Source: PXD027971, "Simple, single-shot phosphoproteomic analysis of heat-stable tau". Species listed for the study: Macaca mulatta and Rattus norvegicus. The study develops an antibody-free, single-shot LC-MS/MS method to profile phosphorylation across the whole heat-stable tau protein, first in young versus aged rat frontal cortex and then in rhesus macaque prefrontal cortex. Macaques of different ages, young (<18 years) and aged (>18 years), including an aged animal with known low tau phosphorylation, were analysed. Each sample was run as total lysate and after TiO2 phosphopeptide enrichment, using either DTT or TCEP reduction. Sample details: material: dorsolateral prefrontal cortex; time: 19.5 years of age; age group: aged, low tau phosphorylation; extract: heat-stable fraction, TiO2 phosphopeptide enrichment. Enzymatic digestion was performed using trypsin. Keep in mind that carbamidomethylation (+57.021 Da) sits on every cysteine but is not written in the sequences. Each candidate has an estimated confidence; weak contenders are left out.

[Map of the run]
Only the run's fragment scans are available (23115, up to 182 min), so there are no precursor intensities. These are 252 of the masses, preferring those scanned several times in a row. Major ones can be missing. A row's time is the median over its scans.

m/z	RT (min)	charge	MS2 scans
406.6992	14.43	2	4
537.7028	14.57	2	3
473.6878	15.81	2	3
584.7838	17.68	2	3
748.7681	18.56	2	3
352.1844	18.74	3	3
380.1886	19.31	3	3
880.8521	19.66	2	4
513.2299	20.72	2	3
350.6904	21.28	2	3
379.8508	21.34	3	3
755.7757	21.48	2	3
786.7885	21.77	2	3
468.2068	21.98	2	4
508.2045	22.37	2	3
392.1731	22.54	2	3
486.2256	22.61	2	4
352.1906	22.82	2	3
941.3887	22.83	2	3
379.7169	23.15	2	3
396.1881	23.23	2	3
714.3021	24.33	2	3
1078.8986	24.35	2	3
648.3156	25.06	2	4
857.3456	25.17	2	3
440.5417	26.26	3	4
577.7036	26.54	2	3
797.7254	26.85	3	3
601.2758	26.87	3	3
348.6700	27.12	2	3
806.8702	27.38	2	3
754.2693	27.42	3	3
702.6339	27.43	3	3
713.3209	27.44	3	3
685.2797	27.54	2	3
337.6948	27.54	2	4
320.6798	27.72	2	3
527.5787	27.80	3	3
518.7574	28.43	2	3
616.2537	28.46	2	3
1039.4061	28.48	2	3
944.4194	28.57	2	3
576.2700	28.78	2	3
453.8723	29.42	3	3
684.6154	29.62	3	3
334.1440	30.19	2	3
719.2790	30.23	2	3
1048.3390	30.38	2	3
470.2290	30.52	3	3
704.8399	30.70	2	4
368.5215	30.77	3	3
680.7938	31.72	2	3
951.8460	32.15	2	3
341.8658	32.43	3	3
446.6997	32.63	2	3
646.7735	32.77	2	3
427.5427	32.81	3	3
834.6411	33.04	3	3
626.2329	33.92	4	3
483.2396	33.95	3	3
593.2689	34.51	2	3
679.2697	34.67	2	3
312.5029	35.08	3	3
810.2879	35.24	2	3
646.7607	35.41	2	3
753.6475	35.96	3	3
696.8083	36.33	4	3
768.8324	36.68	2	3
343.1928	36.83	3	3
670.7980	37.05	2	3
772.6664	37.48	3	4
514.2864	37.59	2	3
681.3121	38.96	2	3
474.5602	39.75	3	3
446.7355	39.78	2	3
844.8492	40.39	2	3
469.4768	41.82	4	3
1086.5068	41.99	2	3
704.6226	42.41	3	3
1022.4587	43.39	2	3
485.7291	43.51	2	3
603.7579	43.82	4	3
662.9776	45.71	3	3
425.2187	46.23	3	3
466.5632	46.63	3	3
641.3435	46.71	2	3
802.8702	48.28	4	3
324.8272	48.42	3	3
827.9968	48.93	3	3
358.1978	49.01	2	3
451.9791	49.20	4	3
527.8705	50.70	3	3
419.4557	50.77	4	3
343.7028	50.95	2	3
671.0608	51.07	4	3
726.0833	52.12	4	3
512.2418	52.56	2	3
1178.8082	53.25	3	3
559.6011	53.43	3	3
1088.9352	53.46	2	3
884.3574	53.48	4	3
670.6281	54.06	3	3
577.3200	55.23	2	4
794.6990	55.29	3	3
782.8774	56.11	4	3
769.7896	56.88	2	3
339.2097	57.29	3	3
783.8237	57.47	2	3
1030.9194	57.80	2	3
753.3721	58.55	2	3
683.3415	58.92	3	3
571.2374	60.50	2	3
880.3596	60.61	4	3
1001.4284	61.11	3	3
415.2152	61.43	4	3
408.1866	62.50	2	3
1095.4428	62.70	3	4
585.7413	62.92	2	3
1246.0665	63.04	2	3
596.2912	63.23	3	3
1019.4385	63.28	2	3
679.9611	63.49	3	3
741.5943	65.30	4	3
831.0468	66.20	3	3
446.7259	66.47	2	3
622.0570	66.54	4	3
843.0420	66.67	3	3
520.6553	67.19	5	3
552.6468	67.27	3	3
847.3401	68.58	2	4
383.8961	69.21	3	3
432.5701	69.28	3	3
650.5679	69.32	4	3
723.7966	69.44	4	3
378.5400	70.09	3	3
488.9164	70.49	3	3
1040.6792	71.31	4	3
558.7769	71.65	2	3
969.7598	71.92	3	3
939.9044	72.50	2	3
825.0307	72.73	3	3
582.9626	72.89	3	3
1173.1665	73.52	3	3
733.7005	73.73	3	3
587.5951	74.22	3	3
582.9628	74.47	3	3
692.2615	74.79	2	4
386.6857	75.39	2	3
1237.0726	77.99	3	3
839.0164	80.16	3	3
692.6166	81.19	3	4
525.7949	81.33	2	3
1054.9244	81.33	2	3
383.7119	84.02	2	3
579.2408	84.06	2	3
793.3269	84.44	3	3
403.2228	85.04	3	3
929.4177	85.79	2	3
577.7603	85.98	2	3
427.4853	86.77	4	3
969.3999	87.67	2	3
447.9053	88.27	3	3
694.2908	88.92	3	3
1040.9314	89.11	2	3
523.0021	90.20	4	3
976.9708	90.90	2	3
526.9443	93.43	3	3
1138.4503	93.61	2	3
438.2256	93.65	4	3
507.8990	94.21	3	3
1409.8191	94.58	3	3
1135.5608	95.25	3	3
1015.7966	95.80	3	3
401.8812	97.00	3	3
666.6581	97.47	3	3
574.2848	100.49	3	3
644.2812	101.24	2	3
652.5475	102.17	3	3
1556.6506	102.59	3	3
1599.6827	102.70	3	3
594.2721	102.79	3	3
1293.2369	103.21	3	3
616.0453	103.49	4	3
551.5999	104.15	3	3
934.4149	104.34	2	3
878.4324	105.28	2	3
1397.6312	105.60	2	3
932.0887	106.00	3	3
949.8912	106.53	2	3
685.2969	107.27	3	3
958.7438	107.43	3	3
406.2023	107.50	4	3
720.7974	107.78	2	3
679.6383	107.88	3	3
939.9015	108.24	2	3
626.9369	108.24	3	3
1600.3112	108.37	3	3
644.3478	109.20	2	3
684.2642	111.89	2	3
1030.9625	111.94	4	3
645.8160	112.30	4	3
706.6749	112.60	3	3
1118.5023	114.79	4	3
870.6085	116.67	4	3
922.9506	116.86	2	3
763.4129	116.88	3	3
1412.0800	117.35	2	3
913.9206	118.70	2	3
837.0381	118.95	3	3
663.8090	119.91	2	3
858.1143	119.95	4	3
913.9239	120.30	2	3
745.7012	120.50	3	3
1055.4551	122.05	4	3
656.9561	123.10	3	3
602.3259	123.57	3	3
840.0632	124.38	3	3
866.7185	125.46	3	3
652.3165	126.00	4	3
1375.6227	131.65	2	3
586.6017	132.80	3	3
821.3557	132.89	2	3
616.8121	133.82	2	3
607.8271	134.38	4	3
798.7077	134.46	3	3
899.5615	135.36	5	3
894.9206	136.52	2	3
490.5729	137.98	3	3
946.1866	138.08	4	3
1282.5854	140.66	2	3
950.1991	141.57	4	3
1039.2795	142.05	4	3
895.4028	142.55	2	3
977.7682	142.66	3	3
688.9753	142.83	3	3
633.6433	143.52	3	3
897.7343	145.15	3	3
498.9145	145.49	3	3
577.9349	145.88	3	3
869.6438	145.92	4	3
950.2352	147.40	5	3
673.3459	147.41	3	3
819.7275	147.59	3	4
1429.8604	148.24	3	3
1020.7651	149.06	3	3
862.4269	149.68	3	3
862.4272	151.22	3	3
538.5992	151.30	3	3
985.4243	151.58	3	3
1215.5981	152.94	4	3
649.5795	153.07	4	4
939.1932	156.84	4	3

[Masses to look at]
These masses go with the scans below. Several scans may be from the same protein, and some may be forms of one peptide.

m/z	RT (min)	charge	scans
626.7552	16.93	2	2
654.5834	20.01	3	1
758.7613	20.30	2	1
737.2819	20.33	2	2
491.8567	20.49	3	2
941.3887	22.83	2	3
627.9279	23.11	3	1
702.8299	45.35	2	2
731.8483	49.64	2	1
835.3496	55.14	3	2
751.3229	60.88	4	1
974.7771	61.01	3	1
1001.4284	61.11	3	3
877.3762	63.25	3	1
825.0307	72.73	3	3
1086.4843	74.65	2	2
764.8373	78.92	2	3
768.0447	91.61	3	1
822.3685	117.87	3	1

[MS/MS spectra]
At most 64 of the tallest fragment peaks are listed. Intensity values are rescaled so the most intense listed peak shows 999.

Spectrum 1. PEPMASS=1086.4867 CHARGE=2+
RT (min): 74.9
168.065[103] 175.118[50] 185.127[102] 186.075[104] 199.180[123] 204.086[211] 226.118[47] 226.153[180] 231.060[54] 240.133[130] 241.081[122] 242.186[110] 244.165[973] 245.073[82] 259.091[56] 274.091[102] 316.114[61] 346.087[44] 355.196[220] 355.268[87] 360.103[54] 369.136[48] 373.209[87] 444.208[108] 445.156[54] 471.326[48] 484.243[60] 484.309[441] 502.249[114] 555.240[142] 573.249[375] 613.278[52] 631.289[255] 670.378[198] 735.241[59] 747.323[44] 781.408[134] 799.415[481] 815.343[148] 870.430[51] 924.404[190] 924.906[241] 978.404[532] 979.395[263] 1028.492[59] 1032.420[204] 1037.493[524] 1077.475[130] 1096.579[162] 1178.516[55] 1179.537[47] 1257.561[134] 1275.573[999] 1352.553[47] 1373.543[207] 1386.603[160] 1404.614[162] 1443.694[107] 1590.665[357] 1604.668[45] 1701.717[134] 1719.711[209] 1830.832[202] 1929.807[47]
Possible sequences:
1. LLKEGEEPTVYS[Phospho]DEEEPK, probability 0.99
Protein: Membrane-associated progesterone receptor component 1 (PGRMC1, H9ESH1)
Peak identities:
- y2, 244.165
- y3, 373.209
- y4, 502.249
- y5, 631.289
- y11, 1373.543
- b3, 355.268
- b4, 484.309
- b6, 670.378
- b7, 799.415
- b10, 1096.579
- y2-H2O, 226.153
- y3-H2O, 355.196
- y4-H2O, 484.243
- y5-H2O, 613.278
- y7-H3PO4, 815.343
- y8-H3PO4, 978.404
- y10-H3PO4, 1178.516
- y11-H3PO4, 1275.573
- y12-H3PO4, 1404.614
- y14-H3PO4, 1590.665
- y15-H3PO4, 1719.711
- y16-H3PO4^2, 924.404
- b7-H2O, 781.408
- b13-H3PO4, 1443.694
- b16-H3PO4, 1830.832
- a2, 199.180
- precursor-H3PO4^2, 1037.493
- precursor-H2O^2, 1077.475
- int. EE-H2O, 241.081
- int. LK, 242.186
- int. DE, 245.073
- int. EE, 259.091
- int. EGE, 316.114
- int. KEGE, 444.208
- int. EGEE, 445.156
- y16-H3PO4^2 isotope, 924.906

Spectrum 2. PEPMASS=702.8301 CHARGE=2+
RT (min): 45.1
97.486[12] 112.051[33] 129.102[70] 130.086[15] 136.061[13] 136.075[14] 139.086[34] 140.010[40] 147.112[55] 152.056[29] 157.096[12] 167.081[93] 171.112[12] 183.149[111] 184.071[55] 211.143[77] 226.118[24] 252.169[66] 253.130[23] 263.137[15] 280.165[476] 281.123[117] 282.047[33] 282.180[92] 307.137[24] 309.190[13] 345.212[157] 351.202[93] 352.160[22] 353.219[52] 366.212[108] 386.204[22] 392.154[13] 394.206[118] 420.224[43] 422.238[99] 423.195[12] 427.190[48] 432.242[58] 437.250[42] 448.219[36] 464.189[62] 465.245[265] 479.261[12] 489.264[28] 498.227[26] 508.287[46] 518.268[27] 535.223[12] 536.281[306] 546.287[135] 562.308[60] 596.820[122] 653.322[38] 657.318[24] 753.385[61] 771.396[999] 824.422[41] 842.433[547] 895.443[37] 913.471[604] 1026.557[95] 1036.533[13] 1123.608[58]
Possible sequences:
1. GGS[Phospho]PLAAPQGGSPTK, probability 0.99
Protein: Catenin delta 2 (CTNND2, F7F975)
Peak identities:
- y1, 147.112
- y3, 345.212
- y4, 432.242
- y5, 489.264
- y6, 546.287
- y8, 771.396
- y8^2, 386.204
- y9, 842.433
- y10, 913.471
- y11, 1026.557
- y12, 1123.608
- y12^2, 562.308
- b3, 282.047
- y1-H2O, 129.102
- y1-NH3, 130.086
- y7-NH3, 657.318
- y8-H2O, 753.385
- y9-H2O, 824.422
- y13-H3PO4^2, 596.820
- b3-H3PO4, 184.071
- b4-H3PO4, 281.123
- b5-H3PO4, 394.206
- b6-H3PO4, 465.245
- b7-H3PO4, 536.281
- int. PL-CO, 183.149
- int. PL, 211.143
- int. PQ, 226.118
- int. PLA, 282.180
- int. PLAA, 353.219
- int. PQGGS, 427.190

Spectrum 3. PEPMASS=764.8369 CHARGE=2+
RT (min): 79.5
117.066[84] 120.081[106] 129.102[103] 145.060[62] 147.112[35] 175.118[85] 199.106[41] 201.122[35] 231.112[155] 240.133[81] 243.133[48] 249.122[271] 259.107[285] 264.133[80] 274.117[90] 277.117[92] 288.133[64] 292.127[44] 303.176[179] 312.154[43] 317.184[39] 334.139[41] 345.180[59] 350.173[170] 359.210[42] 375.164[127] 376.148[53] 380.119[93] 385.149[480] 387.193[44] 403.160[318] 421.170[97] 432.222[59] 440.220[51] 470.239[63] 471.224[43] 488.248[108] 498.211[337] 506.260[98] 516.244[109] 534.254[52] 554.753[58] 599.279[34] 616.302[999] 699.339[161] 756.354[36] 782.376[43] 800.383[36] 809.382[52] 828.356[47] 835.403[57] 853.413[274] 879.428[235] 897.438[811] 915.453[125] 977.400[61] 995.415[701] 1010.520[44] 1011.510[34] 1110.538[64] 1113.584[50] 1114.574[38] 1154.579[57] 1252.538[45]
Possible sequences:
1. EFGSLPTT[Phospho]PSEQR, probability 0.99
Protein: Syntaxin-7 (STX7, F7ATP9)
Peak identities:
- y1, 175.118
- y2, 303.176
- y3, 432.222
- y5, 616.302
- y8, 995.415
- y8^2, 498.211
- y9^2, 554.753
- b2, 277.117
- b3, 334.139
- b4, 421.170
- b5, 534.254
- y5-NH3, 599.279
- y6-H3PO4, 699.339
- y6-H3PO4^2, 350.173
- y7-H3PO4, 800.383
- y8-H3PO4, 897.438
- y8-H2O, 977.400
- y9-H3PO4, 1010.520
- y11-H3PO4, 1154.579
- b2-H2O, 259.107
- b4-H2O, 403.160
- b5-H2O, 516.244
- a2, 249.122
- a5, 506.260
- int. GS-CO, 117.066
- int. GS, 145.060
- int. PT, 199.106
- int. SL, 201.122
- int. FGS-H2O, 274.117
- int. FGS, 292.127
- int. PTT[Phospho], 380.119
- immonium F, 120.081

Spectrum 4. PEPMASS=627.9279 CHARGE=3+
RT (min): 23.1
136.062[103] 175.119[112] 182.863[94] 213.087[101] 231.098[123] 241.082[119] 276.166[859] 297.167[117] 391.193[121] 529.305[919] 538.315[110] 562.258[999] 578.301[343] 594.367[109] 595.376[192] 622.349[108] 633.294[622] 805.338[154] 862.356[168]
Possible sequences:
1. EEENKSSSEGGDAGNDTR, probability 0.90
Protein: HDGF like 3 (HDGFL3, F7EE47)
Peak identities:
- y1, 175.119
- y2, 276.166
- y3, 391.193
- y5, 562.258
- y6, 633.294
- y8, 805.338
- y9, 862.356
- b2-H2O, 241.082
- a2, 231.098

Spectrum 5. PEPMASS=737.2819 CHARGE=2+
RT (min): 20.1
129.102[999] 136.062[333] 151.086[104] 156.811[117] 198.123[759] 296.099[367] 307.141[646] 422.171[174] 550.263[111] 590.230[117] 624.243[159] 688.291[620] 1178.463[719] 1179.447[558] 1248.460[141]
Possible sequences:
1. KS[Phospho]PGDEDDKDCK, probability 0.90
Protein: HDGF like 3 (HDGFL3, F7EE47)
Peak identities:
- y2, 307.141
- y3, 422.171
- y4, 550.263
- y10, 1178.463
- b2, 296.099
- y1-H2O, 129.102
- y11-H3PO4^2, 624.243
- b2-H3PO4, 198.123
- precursor-H3PO4^2, 688.291

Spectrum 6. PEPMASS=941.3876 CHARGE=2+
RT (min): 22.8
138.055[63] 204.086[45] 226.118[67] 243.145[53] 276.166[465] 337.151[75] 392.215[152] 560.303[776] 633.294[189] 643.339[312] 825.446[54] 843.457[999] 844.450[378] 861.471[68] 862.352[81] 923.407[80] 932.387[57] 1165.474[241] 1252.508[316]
The same neutral mass as scan 4, in a different charge state and at about the same time. Shared peaks include scan 4's y2, y6 and y9.
Possible sequences:
1. EEENKSSSEGGDAGNDTR, probability 0.90
Protein: HDGF like 3 (HDGFL3, F7EE47)
Peak identities:
- y2, 276.166
- y6, 633.294
- y9, 862.352
- y12, 1165.474
- y13, 1252.508
- precursor-H2O^2, 932.387

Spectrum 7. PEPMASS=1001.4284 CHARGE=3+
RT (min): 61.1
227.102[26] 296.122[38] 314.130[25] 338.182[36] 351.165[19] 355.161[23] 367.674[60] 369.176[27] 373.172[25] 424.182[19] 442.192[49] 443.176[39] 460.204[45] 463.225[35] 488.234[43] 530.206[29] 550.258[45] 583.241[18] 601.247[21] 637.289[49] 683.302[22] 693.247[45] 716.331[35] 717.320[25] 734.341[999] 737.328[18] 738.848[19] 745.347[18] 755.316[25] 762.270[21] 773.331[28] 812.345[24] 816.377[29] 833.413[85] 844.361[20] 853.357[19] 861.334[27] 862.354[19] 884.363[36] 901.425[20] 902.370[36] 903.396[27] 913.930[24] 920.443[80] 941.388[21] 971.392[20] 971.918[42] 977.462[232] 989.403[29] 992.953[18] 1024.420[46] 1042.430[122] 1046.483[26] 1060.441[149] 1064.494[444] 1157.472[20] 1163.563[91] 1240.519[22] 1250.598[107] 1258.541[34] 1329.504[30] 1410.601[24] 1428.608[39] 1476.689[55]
Possible sequences:
1. EDKSPSEESAPTTS[Phospho]PESVSGSVPSSGSSGR, probability 0.85
2. EDKSPSEESAPTT[Phospho]SPESVSGSVPSSGSSGR, probability 0.10
The fragments leave the site open.
Protein: UV excision repair protein RAD23 (RAD23A, G7NLC4)
Peak identities (first sequence):
- y5, 463.225
- y6, 550.258
- y7, 637.289
- y8, 734.341
- y8^2, 367.674
- y9, 833.413
- y10, 920.443
- y11, 977.462
- y12, 1064.494
- y13, 1163.563
- y14, 1250.598
- y16, 1476.689
- y16^2, 738.848
- y20^2, 971.918
- b3, 373.172
- b4, 460.204
- b7, 773.331
- b8, 902.370
- b9, 989.403
- b10, 1060.441
- b12, 1258.541
- y8-H2O, 716.331
- y8-NH3, 717.320
- y9-NH3, 816.377
- y12-H2O, 1046.483
- b3-H2O, 355.161
- b4-H2O, 442.192
- b4-NH3, 443.176
- b7-H2O, 755.316
- b8-H2O, 884.363
- b9-H2O, 971.392
- b10-H2O, 1042.430
- b14-H3PO4, 1428.608
- int. PE, 227.102
- int. PSEES, 530.206
- int. PSEESA, 601.247
- int. PTTS[Phospho]PE, 693.247

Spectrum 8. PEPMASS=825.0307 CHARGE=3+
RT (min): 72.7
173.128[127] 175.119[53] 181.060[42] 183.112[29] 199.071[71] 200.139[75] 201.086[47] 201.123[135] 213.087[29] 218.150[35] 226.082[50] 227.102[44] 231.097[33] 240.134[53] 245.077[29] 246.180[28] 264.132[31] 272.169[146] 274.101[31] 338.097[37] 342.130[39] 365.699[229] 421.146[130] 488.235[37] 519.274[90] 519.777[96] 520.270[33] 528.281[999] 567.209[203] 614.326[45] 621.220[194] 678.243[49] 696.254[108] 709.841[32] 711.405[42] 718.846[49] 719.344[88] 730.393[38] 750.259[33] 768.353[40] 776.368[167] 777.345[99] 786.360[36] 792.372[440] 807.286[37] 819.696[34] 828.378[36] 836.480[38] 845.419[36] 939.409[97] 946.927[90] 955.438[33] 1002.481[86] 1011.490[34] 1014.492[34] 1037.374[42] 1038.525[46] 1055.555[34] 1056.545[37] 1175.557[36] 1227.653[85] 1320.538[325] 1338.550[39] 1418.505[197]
Possible sequences:
1. SLAPDRS[Phospho]DDEHDPLDNTSRPR, probability 0.45
2. S[Phospho]LAPDRSDDEHDPLDNTSRPR, probability 0.40
The fragments leave the site open.
Protein: Unconventional myosin-XVIIIa (EGK_08348, G7NGR7)
Peak identities (first sequence):
- y1, 175.119
- y2, 272.169
- y6, 730.393
- y6^2, 365.699
- y7, 845.419
- y9, 1055.555
- y9^2, 528.281
- y12^2, 718.846
- b2, 201.123
- b12, 1418.505
- y9-NH3, 1038.525
- y9-H2O^2, 519.274
- y12-H2O^2, 709.841
- b2-H2O, 183.112
- b9-H3PO4, 939.409
- b12-H3PO4, 1320.538
- a2, 173.128
- precursor-H3PO4^3, 792.372
- int. PD, 213.087
- int. DE, 245.077
- y9-H2O^2 isotope, 519.777

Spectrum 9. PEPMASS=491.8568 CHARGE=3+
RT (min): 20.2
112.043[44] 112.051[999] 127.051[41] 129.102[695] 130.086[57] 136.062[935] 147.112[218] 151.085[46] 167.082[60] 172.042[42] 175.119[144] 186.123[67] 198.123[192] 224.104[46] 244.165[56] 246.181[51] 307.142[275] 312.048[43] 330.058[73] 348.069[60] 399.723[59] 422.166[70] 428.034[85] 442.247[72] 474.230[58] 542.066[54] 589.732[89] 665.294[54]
Possible sequences:
1. KS[Phospho]PGDEDDKDCK, probability 0.90
Protein: HDGF like 3 (HDGFL3, F7EE47)
Peak identities:
- y1, 147.112
- y2, 307.142
- y3, 422.166
- y5, 665.294
- y10^2, 589.732
- y1-H2O, 129.102
- y1-NH3, 130.086
- b2-H3PO4, 198.123

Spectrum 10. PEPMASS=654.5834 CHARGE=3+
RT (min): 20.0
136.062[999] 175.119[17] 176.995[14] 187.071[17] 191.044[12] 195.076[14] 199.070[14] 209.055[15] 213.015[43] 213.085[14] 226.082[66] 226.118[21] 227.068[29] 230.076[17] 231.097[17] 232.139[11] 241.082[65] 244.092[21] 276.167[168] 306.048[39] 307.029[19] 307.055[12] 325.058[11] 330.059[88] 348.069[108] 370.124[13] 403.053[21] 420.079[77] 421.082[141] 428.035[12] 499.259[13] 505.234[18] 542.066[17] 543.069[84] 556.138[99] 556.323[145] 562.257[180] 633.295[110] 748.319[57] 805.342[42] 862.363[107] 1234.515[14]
Possible sequences:
1. EEENKSS[Phospho]SEGGDAGNDTR, probability 0.35
2. EEENKSSS[Phospho]EGGDAGNDTR, probability 0.30
3. EEENKS[Phospho]SSEGGDAGNDTR, probability 0.30
The fragments leave the site open.
Protein: HDGF like 3 (HDGFL3, F7EE47)
Peak identities (first sequence):
- y1, 175.119
- y2, 276.167
- y4, 505.234
- y5, 562.257
- y6, 633.295
- y7, 748.319
- y8, 805.342
- y9, 862.363
- b2-H2O, 241.082
- b3-H2O, 370.124
- a2, 231.097
- int. EGG-H2O, 226.082
- int. GGD, 230.076
- int. EGG, 244.092

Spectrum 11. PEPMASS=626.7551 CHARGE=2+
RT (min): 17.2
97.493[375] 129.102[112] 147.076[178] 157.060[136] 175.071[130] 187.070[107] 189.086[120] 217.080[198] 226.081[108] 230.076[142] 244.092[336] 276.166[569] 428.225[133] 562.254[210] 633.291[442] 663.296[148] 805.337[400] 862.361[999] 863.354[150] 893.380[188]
Relative to scan 6, the neutral mass is about 629.27 Da lighter. Recurring here: that scan's y2, y6 and y9.
Possible sequences:
1. SSSEGGDAGNDTR, probability 0.99
Protein: HDGF like 3 (HDGFL3, F7EE47)
Peak identities:
- y2, 276.166
- y5, 562.254
- y6, 633.291
- y8, 805.337
- y9, 862.361
- b2, 175.071
- b2-H2O, 157.060
- b3-H2O, 244.092
- a2, 147.076
- int. EG, 187.070
- int. SE-CO, 189.086
- int. SE, 217.080
- int. ND, 230.076

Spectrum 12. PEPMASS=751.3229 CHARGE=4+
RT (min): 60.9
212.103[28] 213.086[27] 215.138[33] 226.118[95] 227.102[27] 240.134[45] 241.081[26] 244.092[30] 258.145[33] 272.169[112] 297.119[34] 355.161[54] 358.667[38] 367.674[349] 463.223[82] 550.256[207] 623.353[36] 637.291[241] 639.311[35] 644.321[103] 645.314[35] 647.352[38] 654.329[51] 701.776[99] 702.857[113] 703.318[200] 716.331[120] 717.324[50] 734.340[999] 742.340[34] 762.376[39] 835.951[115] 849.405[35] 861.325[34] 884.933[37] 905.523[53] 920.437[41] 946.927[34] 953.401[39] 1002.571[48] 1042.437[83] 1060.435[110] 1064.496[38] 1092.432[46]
Possible sequences:
1. EDKSPSEESAPTTS[Phospho]PESVSGSVPSSGSSGR, probability 0.40
2. EDKSPSEESAPTTSPES[Phospho]VSGSVPSSGSSGR, probability 0.10
3. EDKSPSEESAPTT[Phospho]SPESVSGSVPSSGSSGR, probability 0.05
The fragments leave the site open.
Protein: UV excision repair protein RAD23 (RAD23A, G7NLC4), if the peptide is right
Peak identities (first sequence):
- y5, 463.223
- y6, 550.256
- y7, 637.291
- y8, 734.340
- y8^2, 367.674
- y10, 920.437
- y12, 1064.496
- b10, 1060.435
- y8-H2O, 716.331
- y8-NH3, 717.324
- y8-H2O^2, 358.667
- b3-H2O, 355.161
- b10-H2O, 1042.437
- int. PE, 227.102

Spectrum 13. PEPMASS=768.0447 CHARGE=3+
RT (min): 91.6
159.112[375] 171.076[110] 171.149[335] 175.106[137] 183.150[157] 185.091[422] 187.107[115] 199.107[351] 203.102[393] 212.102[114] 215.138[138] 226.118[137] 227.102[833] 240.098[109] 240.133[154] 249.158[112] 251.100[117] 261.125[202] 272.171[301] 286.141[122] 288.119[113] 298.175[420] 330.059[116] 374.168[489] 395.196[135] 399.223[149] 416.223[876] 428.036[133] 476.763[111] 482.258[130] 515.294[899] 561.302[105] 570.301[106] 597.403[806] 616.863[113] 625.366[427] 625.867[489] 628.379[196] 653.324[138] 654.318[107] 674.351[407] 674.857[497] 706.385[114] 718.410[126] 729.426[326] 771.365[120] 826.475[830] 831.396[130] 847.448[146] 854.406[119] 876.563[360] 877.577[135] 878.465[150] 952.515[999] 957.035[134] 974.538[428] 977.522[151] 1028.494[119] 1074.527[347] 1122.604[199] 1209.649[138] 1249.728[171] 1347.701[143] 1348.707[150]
Possible sequences:
1. TTITTTTTSSSGLGS[Phospho]PTIVGSPR, probability 0.90
Protein: Myeloid-associated differentiation marker (MYADM, G7NN51)
Peak identities:
- y2, 272.171
- y4, 416.223
- y5, 515.294
- y6, 628.379
- y7, 729.426
- y8, 826.475
- y13^2, 654.318
- b2, 203.102
- y10-H3PO4, 952.515
- y10-H3PO4^2, 476.763
- y13-H3PO4, 1209.649
- b2-H2O, 185.091
- b3-H2O, 298.175
- b4-H2O, 399.223
- a2, 175.106

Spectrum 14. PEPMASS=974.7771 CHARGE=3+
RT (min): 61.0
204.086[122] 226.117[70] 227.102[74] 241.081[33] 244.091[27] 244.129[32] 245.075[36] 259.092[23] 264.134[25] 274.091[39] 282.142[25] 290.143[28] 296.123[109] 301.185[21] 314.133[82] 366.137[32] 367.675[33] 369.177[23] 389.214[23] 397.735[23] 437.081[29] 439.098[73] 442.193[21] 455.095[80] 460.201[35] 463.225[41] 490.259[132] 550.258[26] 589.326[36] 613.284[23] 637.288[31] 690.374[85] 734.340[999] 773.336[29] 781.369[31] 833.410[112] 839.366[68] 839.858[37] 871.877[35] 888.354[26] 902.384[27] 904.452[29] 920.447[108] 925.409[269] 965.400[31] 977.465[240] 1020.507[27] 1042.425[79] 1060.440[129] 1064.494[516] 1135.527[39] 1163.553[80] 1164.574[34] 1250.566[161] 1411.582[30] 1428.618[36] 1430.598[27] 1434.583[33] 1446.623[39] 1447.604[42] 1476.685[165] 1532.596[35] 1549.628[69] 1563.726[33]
Relative to scan 7, this peptide measures about 79.95 Da lighter. Recurring here: that scan's y8, y8^2, y9, y10, y11, y12, y13 and y16.
Possible sequences:
1. EDKSPSEESAPTTSPESVSGSVPSSGSSGR, probability 0.99
Protein: UV excision repair protein RAD23 (RAD23A, G7NLC4)
Peak identities:
- y5, 463.225
- y6, 550.258
- y7, 637.288
- y8, 734.340
- y8^2, 367.675
- y9, 833.410
- y10, 920.447
- y11, 977.465
- y12, 1064.494
- y13, 1163.553
- y16, 1476.685
- y17, 1563.726
- b2, 245.075
- b4, 460.201
- b7, 773.336
- b10, 1060.440
- b14, 1446.623
- b4-H2O, 442.193
- b6-NH3^2, 314.133
- b10-H2O, 1042.425
- b14-H2O, 1428.618
- int. PE, 227.102
- int. EE-H2O, 241.081
- int. DK, 244.129
- int. EE, 259.092
- int. PTTSPE, 613.284

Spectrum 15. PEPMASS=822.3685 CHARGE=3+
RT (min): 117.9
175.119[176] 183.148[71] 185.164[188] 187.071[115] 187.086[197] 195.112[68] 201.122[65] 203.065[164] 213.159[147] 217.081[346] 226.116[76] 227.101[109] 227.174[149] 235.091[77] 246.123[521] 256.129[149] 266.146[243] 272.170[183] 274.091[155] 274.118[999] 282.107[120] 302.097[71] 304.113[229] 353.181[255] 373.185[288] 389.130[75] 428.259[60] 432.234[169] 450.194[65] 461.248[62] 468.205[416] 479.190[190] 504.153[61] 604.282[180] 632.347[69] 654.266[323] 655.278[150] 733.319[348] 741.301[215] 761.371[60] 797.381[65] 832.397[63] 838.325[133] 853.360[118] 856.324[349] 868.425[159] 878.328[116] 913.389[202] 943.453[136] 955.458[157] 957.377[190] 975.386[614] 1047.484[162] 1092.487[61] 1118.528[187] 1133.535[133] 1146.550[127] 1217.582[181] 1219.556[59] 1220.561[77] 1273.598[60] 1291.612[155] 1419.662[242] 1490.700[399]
Possible sequences:
1. SWVYSPLHYSAQAPPASDGESDT, probability 0.90
Protein: PIPK domain-containing protein (EGK_09912, G7NLV0)
Peak identities:
- y2, 235.091
- y9, 878.328
- y10, 975.386
- b2, 274.118
- b3, 373.185
- b9, 1133.535
- b10, 1220.561
- b11, 1291.612
- b12, 1419.662
- b13, 1490.700
- y2-H2O, 217.081
- y3-H2O, 304.113
- y10-H2O, 957.377
- y18-NH3^2, 913.389
- b11-H2O, 1273.598
- a2, 246.123
- int. PAS, 256.129
- int. APP, 266.146
- int. DGE, 302.097
- int. PPAS, 353.181
- int. SDGE, 389.130
- int. YSAQ, 450.194
- int. PPASD, 468.205

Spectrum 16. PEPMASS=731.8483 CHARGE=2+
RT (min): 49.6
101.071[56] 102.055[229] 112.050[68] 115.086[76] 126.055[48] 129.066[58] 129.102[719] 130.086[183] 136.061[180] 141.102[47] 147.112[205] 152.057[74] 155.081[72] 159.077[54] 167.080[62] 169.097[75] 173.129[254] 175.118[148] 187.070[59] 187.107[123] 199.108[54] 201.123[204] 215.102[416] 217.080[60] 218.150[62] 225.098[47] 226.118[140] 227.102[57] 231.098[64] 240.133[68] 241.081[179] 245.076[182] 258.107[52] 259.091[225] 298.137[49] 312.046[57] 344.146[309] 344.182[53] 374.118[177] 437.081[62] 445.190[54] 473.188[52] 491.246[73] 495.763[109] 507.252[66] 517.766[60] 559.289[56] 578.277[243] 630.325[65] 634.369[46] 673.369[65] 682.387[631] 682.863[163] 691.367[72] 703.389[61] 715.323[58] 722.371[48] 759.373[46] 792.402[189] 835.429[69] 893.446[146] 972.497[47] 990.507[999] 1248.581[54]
Possible sequences:
1. VDEEPTTLSSGEAK, probability 0.99
Protein: WASH complex subunit FAM21A (FAM21A, H9Z8S6)
Peak identities:
- y1, 147.112
- y2, 218.150
- y5, 491.246
- y6, 578.277
- y7, 691.367
- y8, 792.402
- y9, 893.446
- y10, 990.507
- y10^2, 495.763
- y12, 1248.581
- b2, 215.102
- b3, 344.146
- b4, 473.188
- y1-H2O, 129.102
- y1-NH3, 130.086
- y2-NH3, 201.123
- y10-H2O, 972.497
- a2, 187.107
- a4, 445.190
- int. GEA, 258.107
- int. DEE, 374.118
- immonium E, 102.055

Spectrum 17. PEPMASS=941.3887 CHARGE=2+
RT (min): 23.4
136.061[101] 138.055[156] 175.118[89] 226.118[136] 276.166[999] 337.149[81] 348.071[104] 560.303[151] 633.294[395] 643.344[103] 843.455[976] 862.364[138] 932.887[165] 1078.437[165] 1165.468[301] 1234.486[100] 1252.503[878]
Same neutral mass as scan 4, at another charge and at about the same time. Recurring here: scan 4's y1, y2, y6 and y9.
Possible sequences:
1. EEENKSSSEGGDAGNDTR, probability 0.90
Protein: HDGF like 3 (HDGFL3, F7EE47)
Peak identities:
- y1, 175.118
- y2, 276.166
- y6, 633.294
- y9, 862.364
- y11, 1078.437
- y12, 1165.468
- y13, 1252.503
- y13-H2O, 1234.486

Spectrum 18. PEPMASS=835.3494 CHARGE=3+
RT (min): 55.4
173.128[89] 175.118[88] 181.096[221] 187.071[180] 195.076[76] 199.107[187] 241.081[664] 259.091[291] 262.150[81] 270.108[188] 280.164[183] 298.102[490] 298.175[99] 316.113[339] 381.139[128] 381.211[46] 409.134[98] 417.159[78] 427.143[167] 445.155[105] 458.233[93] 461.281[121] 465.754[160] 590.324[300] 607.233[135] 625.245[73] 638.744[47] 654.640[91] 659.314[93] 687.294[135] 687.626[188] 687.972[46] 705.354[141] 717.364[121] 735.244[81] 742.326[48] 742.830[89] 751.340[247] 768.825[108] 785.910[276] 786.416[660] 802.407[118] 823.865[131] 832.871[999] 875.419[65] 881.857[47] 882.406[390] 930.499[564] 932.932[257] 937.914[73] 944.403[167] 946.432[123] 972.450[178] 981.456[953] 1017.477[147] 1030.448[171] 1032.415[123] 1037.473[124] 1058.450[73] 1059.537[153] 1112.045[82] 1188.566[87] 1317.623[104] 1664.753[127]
Possible sequences:
1. EGEEPTVYS[Phospho]DEEEPKDESARK, probability 0.99
Protein: Membrane-associated progesterone receptor component 1 (PGRMC1, H9ESH1)
Peak identities:
- y4, 461.281
- y5, 590.324
- y6, 705.354
- y8, 930.499
- y8^2, 465.754
- y9, 1059.537
- y10, 1188.566
- y11, 1317.623
- y11^2, 659.314
- y14^2, 881.857
- y17^2, 1030.448
- b2, 187.071
- b3, 316.113
- b4, 445.155
- b7, 742.326
- y13-H3PO4^2, 751.340
- y14-H3PO4, 1664.753
- y14-H3PO4^2, 832.871
- y15-H3PO4^2, 882.406
- y16-H3PO4^2, 932.932
- y17-H3PO4^2, 981.456
- b3-H2O, 298.102
- b4-H2O, 427.143
- b6-H2O, 625.245
- a4, 417.159
- int. PT-H2O, 181.096
- int. PT, 199.107
- int. EE-H2O, 241.081
- int. EE, 259.091
- int. PTV-H2O, 280.164
- int. PTV, 298.175

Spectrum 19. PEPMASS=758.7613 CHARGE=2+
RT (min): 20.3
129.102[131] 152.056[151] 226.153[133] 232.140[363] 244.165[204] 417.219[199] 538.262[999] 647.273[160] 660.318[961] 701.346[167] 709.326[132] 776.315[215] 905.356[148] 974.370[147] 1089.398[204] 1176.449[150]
Possible sequences:
1. AGNSDS[Phospho]EEDDANGR, probability 0.95
Protein: WASH complex subunit FAM21A (FAM21A, H9Z8S6)
Peak identities:
- y2, 232.140
- y4, 417.219
- y6, 647.273
- y7, 776.315
- y8, 905.356
- y9-H3PO4, 974.370
- y10-H3PO4, 1089.398

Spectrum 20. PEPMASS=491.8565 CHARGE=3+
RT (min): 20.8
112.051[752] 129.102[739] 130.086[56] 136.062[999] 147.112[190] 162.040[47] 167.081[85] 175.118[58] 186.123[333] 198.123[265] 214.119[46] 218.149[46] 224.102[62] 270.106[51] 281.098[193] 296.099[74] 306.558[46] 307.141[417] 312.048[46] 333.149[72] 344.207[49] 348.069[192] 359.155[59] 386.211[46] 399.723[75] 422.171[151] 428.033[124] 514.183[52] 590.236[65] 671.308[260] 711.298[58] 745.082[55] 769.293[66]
The same precursor as scan 9. The peaks in common include that scan's y1, y2 and y3.
Possible sequences:
1. KS[Phospho]PGDEDDKDCK, probability 0.90
Protein: HDGF like 3 (HDGFL3, F7EE47)
Peak identities:
- y1, 147.112
- y2, 307.141
- y3, 422.171
- y5^2, 333.149
- b2, 296.099
- y1-H2O, 129.102
- y1-NH3, 130.086
- b2-H3PO4, 198.123
- b7-H3PO4, 711.298
- int. PGD, 270.106
- int. DDK, 359.155

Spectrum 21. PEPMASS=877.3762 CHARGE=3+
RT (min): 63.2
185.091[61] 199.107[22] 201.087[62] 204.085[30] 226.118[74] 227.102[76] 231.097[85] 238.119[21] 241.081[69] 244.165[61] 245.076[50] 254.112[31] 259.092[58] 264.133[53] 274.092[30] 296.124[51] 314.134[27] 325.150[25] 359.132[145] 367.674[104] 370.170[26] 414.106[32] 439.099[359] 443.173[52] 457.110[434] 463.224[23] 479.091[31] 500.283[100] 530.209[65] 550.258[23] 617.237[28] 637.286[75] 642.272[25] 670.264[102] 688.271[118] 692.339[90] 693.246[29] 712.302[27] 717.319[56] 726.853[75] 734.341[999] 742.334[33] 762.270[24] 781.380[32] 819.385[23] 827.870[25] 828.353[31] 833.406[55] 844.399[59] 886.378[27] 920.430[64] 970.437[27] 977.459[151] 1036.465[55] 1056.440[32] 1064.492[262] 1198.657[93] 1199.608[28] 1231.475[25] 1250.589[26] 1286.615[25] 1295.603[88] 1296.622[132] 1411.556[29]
Against scan 7, the neutral mass is about 372.16 Da lighter. Recurring here: scan 7's y7, y8, y8^2, y9, y10, y11, y12 and y14. Shifted by that mass: that scan's b8 to 530.209 (b5 here), b9 to 617.237 (b6 here), b10 to 688.271 (b7 here), b12 to 886.378 (b9 here).
Possible sequences:
1. SPSEESAPTTS[Phospho]PESVSGSVPSSGSSGR, probability 0.80
2. SPSEESAPTT[Phospho]SPESVSGSVPSSGSSGR, probability 0.15
The fragments leave the site open.
Protein: UV excision repair protein RAD23 (RAD23A, G7NLC4)
Peak identities (first sequence):
- y5, 463.224
- y6, 550.258
- y7, 637.286
- y8, 734.341
- y8^2, 367.674
- y9, 833.406
- y10, 920.430
- y11, 977.459
- y12, 1064.492
- y14, 1250.589
- b2, 185.091
- b5, 530.209
- b6, 617.237
- b7, 688.271
- b9, 886.378
- y8-NH3, 717.319
- b3-H2O, 254.112
- b7-H2O, 670.264
- b11-H3PO4, 1056.440
- int. PT, 199.107
- int. PE, 227.102
- int. EE-CO, 231.097
- int. EE-H2O, 241.081
- int. EE, 259.092
- int. PSE-H2O, 296.124
- int. PSE, 314.134
- int. PSEE, 443.173
- int. PTTS[Phospho]PE, 693.246

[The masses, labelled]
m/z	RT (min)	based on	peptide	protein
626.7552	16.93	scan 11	SSSEGGDAGNDTR	HDGFL3
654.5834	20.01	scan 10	EEENKSS[Phospho]SEGGDAGNDTR (site uncertain)	HDGFL3
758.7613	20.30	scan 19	AGNSDS[Phospho]EEDDANGR	FAM21A
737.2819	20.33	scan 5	KS[Phospho]PGDEDDKDCK	HDGFL3
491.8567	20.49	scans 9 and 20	KS[Phospho]PGDEDDKDCK	HDGFL3
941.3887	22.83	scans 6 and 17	EEENKSSSEGGDAGNDTR	HDGFL3
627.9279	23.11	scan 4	EEENKSSSEGGDAGNDTR	HDGFL3
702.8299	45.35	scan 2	GGS[Phospho]PLAAPQGGSPTK	CTNND2
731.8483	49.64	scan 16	VDEEPTTLSSGEAK	FAM21A
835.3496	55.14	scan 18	EGEEPTVYS[Phospho]DEEEPKDESARK	PGRMC1
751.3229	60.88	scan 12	EDKSPSEESAPTTS[Phospho]PESVSGSVPSSGSSGR (only a guess)	RAD23A, if the peptide is right
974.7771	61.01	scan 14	EDKSPSEESAPTTSPESVSGSVPSSGSSGR	RAD23A
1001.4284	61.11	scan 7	EDKSPSEESAPTTS[Phospho]PESVSGSVPSSGSSGR (site uncertain)	RAD23A
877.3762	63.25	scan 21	SPSEESAPTTS[Phospho]PESVSGSVPSSGSSGR (site uncertain)	RAD23A
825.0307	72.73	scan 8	SLAPDRS[Phospho]DDEHDPLDNTSRPR (site uncertain)	Unconventional myosin-XVIIIa (G7NGR7)
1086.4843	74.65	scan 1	LLKEGEEPTVYS[Phospho]DEEEPK	PGRMC1
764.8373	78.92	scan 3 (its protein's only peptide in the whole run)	EFGSLPTT[Phospho]PSEQR	STX7 (rests on one peptide)
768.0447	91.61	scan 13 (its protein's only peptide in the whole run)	TTITTTTTSSSGLGS[Phospho]PTIVGSPR	MYADM (rests on one peptide)
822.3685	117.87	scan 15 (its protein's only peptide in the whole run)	SWVYSPLHYSAQAPPASDGESDT	PIPK domain-containing protein (G7NLV0) (rests on one peptide)

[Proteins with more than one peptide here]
- Scans 1 and 18: 2 peptides of Membrane-associated progesterone receptor component 1 (PGRMC1, H9ESH1). These scans cover residues 170-193 of its 195 residues.
- Scans 4, 5, 6, 9, 10, 11, 17 and 20: 3 peptides of HDGF like 3 (HDGFL3, F7EE47). These scans cover residues 161-190 of its 212 residues.
- Scans 7, 14 and 21: 2 peptides of UV excision repair protein RAD23 (RAD23A, G7NLC4). These scans cover residues 120-149 of its 363 residues. Scan 12 may belong here too.
- Scans 16 and 19: 2 peptides of WASH complex subunit FAM21A (FAM21A, H9Z8S6). These scans cover residues 155-168 and 305-318 of its 1335 residues.